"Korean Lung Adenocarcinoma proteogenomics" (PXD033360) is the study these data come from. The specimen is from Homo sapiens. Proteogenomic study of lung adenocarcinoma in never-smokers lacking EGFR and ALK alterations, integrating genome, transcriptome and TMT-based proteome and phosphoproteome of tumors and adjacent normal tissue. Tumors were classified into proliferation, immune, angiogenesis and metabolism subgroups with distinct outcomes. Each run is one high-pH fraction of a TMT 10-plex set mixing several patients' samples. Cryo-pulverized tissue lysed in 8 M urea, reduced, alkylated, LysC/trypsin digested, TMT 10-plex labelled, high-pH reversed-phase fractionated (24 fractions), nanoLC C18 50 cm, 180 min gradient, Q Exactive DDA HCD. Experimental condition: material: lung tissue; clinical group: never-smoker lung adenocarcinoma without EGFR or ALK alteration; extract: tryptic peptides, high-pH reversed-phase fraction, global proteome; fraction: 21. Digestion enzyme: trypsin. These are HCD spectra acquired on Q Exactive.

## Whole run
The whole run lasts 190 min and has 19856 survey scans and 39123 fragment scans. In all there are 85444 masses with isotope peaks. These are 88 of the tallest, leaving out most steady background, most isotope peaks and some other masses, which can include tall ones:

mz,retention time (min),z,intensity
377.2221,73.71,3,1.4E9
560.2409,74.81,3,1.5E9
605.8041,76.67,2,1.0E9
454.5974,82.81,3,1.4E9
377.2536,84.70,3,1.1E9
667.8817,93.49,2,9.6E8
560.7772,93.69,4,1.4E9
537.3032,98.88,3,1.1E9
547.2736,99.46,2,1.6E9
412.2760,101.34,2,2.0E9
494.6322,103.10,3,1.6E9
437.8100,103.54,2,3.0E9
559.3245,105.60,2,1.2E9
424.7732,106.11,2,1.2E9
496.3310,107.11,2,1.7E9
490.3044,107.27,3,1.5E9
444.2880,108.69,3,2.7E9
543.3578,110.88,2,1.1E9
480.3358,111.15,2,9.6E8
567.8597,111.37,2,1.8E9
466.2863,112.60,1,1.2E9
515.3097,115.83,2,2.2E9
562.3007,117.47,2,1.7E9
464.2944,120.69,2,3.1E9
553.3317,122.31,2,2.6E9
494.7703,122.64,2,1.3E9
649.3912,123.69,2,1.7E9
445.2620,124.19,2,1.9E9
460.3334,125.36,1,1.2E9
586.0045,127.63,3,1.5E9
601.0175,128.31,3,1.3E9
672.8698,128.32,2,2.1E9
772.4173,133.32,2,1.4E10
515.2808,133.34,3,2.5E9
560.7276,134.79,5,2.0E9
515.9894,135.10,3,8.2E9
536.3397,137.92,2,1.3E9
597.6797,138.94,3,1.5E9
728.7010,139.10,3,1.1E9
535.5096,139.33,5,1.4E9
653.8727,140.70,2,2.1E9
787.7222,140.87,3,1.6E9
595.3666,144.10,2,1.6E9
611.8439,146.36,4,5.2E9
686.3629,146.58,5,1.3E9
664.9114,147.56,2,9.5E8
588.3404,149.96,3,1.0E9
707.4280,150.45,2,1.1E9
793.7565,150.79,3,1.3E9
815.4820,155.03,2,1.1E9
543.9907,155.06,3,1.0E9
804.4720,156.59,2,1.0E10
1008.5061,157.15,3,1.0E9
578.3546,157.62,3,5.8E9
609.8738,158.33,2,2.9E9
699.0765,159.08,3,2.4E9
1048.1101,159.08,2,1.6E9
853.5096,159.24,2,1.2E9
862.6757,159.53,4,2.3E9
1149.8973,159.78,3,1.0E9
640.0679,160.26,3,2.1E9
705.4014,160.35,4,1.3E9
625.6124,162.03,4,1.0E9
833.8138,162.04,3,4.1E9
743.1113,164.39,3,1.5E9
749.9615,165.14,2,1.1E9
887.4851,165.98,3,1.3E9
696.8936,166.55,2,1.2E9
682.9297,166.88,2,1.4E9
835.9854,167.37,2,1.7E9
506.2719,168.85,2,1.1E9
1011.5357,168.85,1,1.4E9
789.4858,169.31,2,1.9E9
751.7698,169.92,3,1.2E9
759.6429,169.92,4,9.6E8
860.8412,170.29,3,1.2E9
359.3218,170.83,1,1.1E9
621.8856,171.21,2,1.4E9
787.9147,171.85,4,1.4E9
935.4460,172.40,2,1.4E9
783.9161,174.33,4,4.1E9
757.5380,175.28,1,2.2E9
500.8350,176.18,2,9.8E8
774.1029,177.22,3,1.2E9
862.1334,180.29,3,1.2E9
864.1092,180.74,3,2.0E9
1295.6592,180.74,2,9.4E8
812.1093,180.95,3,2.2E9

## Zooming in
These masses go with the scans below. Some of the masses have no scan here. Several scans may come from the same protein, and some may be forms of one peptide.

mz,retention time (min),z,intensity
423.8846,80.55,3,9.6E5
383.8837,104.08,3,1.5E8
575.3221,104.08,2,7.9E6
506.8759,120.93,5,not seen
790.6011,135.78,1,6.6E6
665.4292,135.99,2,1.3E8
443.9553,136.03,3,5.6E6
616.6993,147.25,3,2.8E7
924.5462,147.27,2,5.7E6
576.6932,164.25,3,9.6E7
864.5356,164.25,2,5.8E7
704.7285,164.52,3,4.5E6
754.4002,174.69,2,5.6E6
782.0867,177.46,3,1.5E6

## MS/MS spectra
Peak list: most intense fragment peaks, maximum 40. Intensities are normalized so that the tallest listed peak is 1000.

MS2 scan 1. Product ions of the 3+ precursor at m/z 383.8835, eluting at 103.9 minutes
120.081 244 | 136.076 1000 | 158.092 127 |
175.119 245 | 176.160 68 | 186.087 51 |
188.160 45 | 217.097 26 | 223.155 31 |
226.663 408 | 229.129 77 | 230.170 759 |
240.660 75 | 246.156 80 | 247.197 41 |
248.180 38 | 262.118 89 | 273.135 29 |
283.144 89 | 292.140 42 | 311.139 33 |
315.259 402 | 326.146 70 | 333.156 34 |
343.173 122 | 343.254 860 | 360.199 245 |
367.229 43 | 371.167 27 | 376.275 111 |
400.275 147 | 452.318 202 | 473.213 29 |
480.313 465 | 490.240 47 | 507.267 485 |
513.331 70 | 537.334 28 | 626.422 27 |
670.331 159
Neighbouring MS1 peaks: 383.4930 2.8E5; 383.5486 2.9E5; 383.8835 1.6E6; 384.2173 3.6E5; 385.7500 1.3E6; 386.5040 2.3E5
Proposed peptide: (tmt)-LHYFNAR
How sure: very strong, 99%
Competing matches: none close
Protein: Glutathione S-transferase A1 (GSTA1, P08263)
What each peak is: imm(Y) (136.076), b1 (343.254), whole tag (230.170), y4 (507.267), b2 (480.313), a1 (315.259), y1 (175.119), y3 (360.199), imm(F) (120.081), a2 (452.318), y5 (670.331), y1-NH3 (158.092), y3-NH3 (343.173), internal YF-CO (283.144), internal FN (262.118), y2 (246.156), y2-NH3 (229.129), b2(2+) (240.660), internal NA (186.087), y4-NH3 (490.240), internal FNA (333.156), internal YF (311.139)

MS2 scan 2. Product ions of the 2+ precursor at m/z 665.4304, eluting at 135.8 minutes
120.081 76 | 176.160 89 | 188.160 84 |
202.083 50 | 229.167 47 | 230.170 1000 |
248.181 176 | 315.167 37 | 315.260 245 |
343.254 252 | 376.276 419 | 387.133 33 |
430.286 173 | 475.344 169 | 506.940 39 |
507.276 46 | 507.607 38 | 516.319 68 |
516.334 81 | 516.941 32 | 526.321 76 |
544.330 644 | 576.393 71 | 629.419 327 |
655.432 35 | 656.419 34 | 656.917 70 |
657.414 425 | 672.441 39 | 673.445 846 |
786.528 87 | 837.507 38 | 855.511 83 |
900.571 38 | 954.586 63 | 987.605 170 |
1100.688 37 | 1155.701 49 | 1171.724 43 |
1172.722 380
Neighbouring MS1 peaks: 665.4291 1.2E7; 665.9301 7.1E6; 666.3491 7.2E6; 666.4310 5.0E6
Proposed peptide: (tmt)-ISNLPTVK(tmt)
How sure: very strong, 99%
Competing matches: none close
Protein: Glutathione S-transferase A1 (GSTA1, P08263) (or a close relative)
What each peak is: whole tag (230.170), y4 (673.445), b3 (544.330), b4 (657.414), y1 (376.276), a4 (629.419), b1 (343.254), a1 (315.260), b2 (430.286), y7 (987.605), y2 (475.344), y5 (786.528), b6 (855.511), a3 (516.334), b3-H2O (526.321), y3 (576.393), p-NH3(2+) (656.917), b7 (954.586), internal SN (202.083), y6 (900.571), b6-H2O (837.507), internal SNL (315.167), y4-H2O (655.432), p-H2O(2+) (656.419)

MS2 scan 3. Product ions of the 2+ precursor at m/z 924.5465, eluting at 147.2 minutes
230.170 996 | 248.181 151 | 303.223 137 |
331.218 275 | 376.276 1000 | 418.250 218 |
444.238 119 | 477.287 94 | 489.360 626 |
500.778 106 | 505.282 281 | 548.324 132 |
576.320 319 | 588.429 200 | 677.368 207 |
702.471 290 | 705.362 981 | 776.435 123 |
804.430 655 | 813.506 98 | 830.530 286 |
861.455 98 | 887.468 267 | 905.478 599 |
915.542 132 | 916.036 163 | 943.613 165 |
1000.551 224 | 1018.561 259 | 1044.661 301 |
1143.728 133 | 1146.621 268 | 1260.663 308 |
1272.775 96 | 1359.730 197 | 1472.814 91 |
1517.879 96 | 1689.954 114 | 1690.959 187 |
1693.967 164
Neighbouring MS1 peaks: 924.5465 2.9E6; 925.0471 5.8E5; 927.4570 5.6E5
Proposed peptide: (tmt)-TSSAEVTIQNVIK(tmt)
How sure: very strong, 99%
Competing matches: none close
Protein: Adhesion G protein-coupled receptor E5 (ADGRE5, P48960)
What each peak is: y1 (376.276), whole tag (230.170), b5 (705.362), b6 (804.430), y2 (489.360), b7 (905.478), b4 (576.320), b10 (1260.663), y7 (1044.661), y4 (702.471), y5 (830.530), b3 (505.282), b1 (331.218), b9 (1146.621), b7-H2O (887.468), b8 (1018.561), b8-H2O (1000.551), b2 (418.250), a5 (677.368), y3 (588.429), b11 (1359.730), y6 (943.613), p-NH3(2+) (916.036), a1 (303.223), y8 (1143.728), a4 (548.324), p-H2O(2+) (915.542), a6 (776.435), y5-NH3 (813.506), y12 (1517.879), y9 (1272.775), a3 (477.287), b12 (1472.814)

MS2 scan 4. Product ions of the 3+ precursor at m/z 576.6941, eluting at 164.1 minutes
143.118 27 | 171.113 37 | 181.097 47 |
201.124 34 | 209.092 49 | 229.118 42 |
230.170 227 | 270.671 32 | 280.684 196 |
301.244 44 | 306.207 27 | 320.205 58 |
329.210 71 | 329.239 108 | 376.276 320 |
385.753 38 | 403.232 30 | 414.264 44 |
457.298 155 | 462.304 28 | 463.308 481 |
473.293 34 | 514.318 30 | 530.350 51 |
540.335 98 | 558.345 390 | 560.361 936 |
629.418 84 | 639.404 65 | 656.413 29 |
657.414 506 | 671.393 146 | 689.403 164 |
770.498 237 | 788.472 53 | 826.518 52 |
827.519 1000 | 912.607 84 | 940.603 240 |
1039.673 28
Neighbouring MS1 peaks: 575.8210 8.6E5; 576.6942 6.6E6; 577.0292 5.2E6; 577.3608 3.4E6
Proposed peptide: (tmt)-VQTVLGLVEPSK(tmt)
How sure: very strong, 99%
Competing matches: none close
Protein: N-acetyltaurine hydrolase (PTER, Q96BW5)
What each peak is: b6 (827.519), y3 (560.361), b4 (657.414), y2 (463.308), b3 (558.345), y1 (376.276), b7 (940.603), b5 (770.498), whole tag (230.170), y3(2+) (280.684), y4 (689.403), b2 (457.298), y4-H2O (671.393), b1 (329.239), b3-H2O (540.335), a7 (912.607), a4 (629.418), b4-H2O (639.404), y5 (788.472), a3 (530.350), a1 (301.244), internal VE (229.118), internal LG (171.113), internal TV (201.124), b8 (1039.673), internal LG-CO (143.118)

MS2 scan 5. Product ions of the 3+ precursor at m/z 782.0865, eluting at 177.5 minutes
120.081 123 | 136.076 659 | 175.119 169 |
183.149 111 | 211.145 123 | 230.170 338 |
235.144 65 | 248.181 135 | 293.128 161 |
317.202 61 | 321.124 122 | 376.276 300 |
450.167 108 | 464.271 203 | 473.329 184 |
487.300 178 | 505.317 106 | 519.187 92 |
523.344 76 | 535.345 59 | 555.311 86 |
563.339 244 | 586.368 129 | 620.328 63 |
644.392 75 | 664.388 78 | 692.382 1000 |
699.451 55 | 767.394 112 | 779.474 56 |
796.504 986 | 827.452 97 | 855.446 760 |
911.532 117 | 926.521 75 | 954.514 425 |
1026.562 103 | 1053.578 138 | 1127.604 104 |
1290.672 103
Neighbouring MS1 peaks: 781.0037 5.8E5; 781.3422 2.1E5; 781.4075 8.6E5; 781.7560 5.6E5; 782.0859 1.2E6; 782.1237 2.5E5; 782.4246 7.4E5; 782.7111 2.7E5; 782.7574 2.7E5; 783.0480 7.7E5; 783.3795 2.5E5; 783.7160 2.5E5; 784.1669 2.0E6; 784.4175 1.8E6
Proposed peptide: (tmt)-SFVEYVVYTDDPLVAQLR isolated at M+1
How sure: very strong, 99%
Competing matches: none close
Protein: Xylosyltransferase 2 (XYLT2, Q9H1B5)
What each peak is: b4 (692.382), y7 (796.504), b5 (855.446), imm(Y) (136.076), b6 (954.514), whole tag (230.170), b3 (563.339), b2 (464.271), y4 (487.300), y1 (175.119), b7 (1053.578), y5 (586.368), imm(F) (120.081), internal PL (211.145), y8 (911.532), internal PL-CO (183.149), y10 (1127.604), y9 (1026.562), y11 (1290.672), a5 (827.452), a4 (664.388), a6 (926.521), b1 (317.202), a3 (535.345), y7-NH3 (779.474), y6 (699.451)

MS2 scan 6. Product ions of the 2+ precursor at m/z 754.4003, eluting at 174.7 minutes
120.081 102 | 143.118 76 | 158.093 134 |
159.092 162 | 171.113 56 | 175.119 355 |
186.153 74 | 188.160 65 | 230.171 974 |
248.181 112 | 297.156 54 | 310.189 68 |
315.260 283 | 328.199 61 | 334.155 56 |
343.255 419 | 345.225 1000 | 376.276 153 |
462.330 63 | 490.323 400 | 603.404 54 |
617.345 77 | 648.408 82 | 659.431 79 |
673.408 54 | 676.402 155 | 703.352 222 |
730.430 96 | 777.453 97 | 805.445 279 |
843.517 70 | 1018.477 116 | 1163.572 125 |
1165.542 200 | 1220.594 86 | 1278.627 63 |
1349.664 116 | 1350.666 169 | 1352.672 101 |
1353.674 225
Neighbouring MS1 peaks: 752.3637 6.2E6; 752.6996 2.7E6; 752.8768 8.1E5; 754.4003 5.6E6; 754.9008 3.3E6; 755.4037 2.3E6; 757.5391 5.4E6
Proposed peptide: (tmt)-LFWEWGDGIR
How sure: very strong, 99%
Competing matches: none close
Protein: Cap-specific mRNA (nucleoside-2'-O-)-methyltransferase 1 (CMTR1, Q8N1G2)
What each peak is: y3 (345.225), whole tag (230.171), b1 (343.255), b2 (490.323), y1 (175.119), a1 (315.260), b4 (805.445), y6 (703.352), y9 (1165.542), imm(W) (159.092), b3 (676.402), y1-NH3 (158.093), b7 (1163.572), y8 (1018.477), imm(F) (120.081), a4 (777.453), b8 (1220.594), a3 (648.408), internal GI-CO (143.118), a2 (462.330), y3-NH3 (328.199), internal GI (171.113), internal FW (334.155)

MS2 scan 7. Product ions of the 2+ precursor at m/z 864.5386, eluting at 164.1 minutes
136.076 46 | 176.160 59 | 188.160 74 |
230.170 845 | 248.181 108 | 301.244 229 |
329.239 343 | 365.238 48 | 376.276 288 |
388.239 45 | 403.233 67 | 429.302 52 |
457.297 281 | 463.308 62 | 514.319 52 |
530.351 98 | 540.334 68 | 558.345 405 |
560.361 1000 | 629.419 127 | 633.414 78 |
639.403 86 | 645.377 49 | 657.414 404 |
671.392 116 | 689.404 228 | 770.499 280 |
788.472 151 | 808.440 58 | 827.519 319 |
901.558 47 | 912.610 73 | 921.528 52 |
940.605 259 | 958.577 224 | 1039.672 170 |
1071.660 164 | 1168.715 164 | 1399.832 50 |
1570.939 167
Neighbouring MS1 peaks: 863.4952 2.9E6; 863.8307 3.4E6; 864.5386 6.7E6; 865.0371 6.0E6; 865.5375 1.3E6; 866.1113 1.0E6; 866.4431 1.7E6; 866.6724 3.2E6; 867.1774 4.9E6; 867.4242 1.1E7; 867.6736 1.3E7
The same neutral mass as scan 4, in a different charge state and at about the same time. Shared peaks include that scan's b6, b7, b8, y1, y2, y3, y4 and y5.
Proposed peptide: (tmt)-VQTVLGLVEPSK(tmt)
How sure: very strong, 99%
Competing matches: none close
Protein: N-acetyltaurine hydrolase (PTER, Q96BW5)
What each peak is: y3 (560.361), whole tag (230.170), b3 (558.345), b4 (657.414), b1 (329.239), b6 (827.519), y1 (376.276), b2 (457.297), b5 (770.499), b7 (940.605), a1 (301.244), y4 (689.404), y7 (958.577), b8 (1039.672), y8 (1071.660), b9 (1168.715), y5 (788.472), a4 (629.419), y4-H2O (671.392), a3 (530.351), b4-H2O (639.403), a7 (912.610), b3-H2O (540.334), y2 (463.308), a2 (429.302), y11 (1399.832), y6 (901.558)

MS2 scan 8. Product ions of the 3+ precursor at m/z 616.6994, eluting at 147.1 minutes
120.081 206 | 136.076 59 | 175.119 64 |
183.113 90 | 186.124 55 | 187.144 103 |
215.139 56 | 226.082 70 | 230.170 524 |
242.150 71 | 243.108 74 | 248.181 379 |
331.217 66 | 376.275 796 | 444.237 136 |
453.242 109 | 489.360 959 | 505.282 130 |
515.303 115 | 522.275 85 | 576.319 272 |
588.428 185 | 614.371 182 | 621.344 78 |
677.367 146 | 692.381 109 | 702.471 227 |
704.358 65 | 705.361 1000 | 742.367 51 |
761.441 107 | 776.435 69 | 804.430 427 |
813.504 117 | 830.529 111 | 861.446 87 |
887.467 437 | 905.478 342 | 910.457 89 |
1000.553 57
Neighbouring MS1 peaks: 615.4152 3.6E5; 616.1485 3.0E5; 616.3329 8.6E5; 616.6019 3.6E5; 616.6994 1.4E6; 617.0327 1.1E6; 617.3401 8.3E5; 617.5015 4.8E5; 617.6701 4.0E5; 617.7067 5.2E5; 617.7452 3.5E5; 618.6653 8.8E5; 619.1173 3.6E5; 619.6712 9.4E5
Same neutral mass as scan 3, at another charge and at about the same time. The peaks in common include scan 3's b5, b6, b7, y1, y2, y3, y4 and y5.
Proposed peptide: (tmt)-TSSAEVTIQNVIK(tmt)
How sure: very strong, 99%
Competing matches: none close
Protein: Adhesion G protein-coupled receptor E5 (ADGRE5, P48960)
What each peak is: b5 (705.361), y2 (489.360), y1 (376.275), whole tag (230.170), b7-H2O (887.467), b6 (804.430), b7 (905.478), b4 (576.319), y4 (702.471), y3 (588.428), a5 (677.367), b3 (505.282), y5-NH3 (813.504), y5 (830.529), internal TI-CO (187.144), internal QN (243.108), internal IQ (242.150), a6 (776.435), b1 (331.217), b8-H2O (1000.553), internal TI (215.139)

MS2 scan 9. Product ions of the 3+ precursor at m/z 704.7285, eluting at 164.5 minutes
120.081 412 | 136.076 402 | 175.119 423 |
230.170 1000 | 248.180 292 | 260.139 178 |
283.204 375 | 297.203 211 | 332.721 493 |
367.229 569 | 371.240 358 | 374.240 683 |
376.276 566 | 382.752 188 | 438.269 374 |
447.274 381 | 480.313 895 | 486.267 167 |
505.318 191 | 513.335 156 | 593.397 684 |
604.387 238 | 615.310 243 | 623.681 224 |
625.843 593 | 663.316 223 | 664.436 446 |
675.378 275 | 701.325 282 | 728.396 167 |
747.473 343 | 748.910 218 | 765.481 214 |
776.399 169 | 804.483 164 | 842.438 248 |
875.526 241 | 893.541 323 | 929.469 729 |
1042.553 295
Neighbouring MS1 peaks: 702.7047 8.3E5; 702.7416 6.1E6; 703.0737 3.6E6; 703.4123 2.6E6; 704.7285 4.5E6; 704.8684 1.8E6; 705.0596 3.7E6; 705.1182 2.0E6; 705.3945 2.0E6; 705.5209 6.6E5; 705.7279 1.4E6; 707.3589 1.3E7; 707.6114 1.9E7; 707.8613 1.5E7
Proposed peptide: (tmt)-HLIATQLLSNLEDIM(ox)R
How sure: strong, 90%
Competing matches: none close
Protein: Adhesion G protein-coupled receptor E5 (ADGRE5, P48960)
What each peak is: whole tag (230.170), b2 (480.313), y8-CH4SO (929.469), b3 (593.397), b5-H2O(2+) (374.240), b1 (367.229), b4(2+) (332.721), b4 (664.436), y1 (175.119), b6(2+) (447.274), b6-H2O(2+) (438.269), y3-CH4SO (371.240), b5-H2O (747.473), b6 (893.541), y9-CH4SO (1042.553), y7-CH4SO (842.438), y5-CH4SO (615.310), b6-H2O (875.526), b5 (765.481), b3(2+) (297.203), y6-CH4SO (728.396), y4-CH4SO (486.267)

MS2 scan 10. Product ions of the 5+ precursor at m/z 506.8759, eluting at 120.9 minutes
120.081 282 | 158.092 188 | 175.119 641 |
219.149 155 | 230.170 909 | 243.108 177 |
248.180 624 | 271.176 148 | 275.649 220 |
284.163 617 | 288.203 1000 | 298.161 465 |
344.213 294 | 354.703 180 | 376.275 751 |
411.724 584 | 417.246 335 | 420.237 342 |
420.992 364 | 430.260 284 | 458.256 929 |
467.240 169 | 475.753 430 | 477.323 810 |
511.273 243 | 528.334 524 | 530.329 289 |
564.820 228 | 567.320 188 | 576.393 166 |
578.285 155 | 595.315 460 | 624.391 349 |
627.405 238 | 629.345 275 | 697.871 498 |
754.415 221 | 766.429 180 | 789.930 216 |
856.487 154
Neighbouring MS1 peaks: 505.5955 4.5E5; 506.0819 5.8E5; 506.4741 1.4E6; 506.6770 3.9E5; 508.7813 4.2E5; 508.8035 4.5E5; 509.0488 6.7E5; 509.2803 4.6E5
Proposed peptide: (tmt)-NNHLNQAIHEEREAIIELR isolated at M+2
How sure: very strong, 99%
Competing matches: none close
Protein: RalA-binding protein 1 (RALBP1, Q15311)
What each peak is: y2 (288.203), b2 (458.256), whole tag (230.170), y1 (175.119), b5(2+) (411.724), y11(2+) (697.871), b3(2+) (298.161), b3 (595.315), b6(2+) (475.753), y3 (417.246), b1 (344.213), y4 (530.329), a2 (430.260), y10(2+) (629.345), b7(2+) (511.273), y9(2+) (564.820), y12(2+) (754.415), y13(2+) (789.930), a3 (567.320), y1-NH3 (158.092), b4(2+) (354.703), internal NQ (243.108), b6-NH3(2+) (467.240), b3-NH3 (578.285), y2-NH3 (271.176)

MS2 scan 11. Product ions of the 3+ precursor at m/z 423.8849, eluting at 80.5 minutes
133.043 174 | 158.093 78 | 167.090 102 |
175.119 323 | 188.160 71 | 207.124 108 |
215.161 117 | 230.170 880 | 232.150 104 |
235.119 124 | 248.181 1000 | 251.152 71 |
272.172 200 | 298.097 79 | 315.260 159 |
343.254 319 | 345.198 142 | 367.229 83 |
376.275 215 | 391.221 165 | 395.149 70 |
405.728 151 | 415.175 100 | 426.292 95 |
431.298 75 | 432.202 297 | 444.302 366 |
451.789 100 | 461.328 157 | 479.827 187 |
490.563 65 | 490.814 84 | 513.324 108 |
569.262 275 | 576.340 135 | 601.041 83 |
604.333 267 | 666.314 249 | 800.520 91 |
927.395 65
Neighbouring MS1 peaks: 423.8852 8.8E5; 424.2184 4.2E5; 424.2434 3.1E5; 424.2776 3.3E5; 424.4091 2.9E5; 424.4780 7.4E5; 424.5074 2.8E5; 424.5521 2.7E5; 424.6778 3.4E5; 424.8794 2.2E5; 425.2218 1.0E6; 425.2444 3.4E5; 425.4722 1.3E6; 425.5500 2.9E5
Proposed peptide: (tmt)-ITC(cam)PHC(cam)PR
How sure: very strong, 99%
Competing matches: none close
Protein: Ras-responsive element-binding protein 1 (RREB1, Q92766)
What each peak is: whole tag (230.170), b2 (444.302), y1 (175.119), b1 (343.254), y3 (432.202), y4 (569.262), b3 (604.333), y5 (666.314), y2 (272.172), imm(C(cam)) (133.043), a1 (315.260), a3 (576.340), y3-NH3 (415.175), b2-H2O (426.292), y1-NH3 (158.093), internal C(cam)PH (395.149), y7 (927.395)

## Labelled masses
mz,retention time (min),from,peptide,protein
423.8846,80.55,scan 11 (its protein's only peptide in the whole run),(tmt)-ITC(cam)PHC(cam)PR,RREB1 (rests on one peptide)
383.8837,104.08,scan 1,(tmt)-LHYFNAR,GSTA1
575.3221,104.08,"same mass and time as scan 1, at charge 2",(tmt)-LHYFNAR,GSTA1
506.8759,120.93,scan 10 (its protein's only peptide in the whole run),(tmt)-NNHLNQAIHEEREAIIELR isolated at M+2,RALBP1 (rests on one peptide)
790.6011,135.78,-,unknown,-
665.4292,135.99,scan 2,(tmt)-ISNLPTVK(tmt),GSTA1 (or a close relative)
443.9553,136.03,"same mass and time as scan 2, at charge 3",(tmt)-ISNLPTVK(tmt),GSTA1 (or a close relative)
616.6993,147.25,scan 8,(tmt)-TSSAEVTIQNVIK(tmt),ADGRE5
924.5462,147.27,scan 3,(tmt)-TSSAEVTIQNVIK(tmt),ADGRE5
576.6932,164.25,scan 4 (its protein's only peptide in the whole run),(tmt)-VQTVLGLVEPSK(tmt),PTER (rests on one peptide)
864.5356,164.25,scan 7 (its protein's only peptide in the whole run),(tmt)-VQTVLGLVEPSK(tmt),PTER (rests on one peptide)
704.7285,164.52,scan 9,(tmt)-HLIATQLLSNLEDIM(ox)R,ADGRE5
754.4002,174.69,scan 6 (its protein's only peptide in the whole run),(tmt)-LFWEWGDGIR,CMTR1 (rests on one peptide)
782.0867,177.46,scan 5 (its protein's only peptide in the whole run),(tmt)-SFVEYVVYTDDPLVAQLR isolated at M+1,XYLT2 (rests on one peptide)

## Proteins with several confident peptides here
- Scans 1 and 2: 2 peptides of Glutathione S-transferase A1 (GSTA1, P08263). These scans cover residues 7-13 and 188-195 of its 222 residues. 1 of the peptides could also come from a close relative.
- Scans 3, 8 and 9: 2 peptides of Adhesion G protein-coupled receptor E5 (ADGRE5, P48960). These scans cover residues 291-303 and 324-339 of its 835 residues.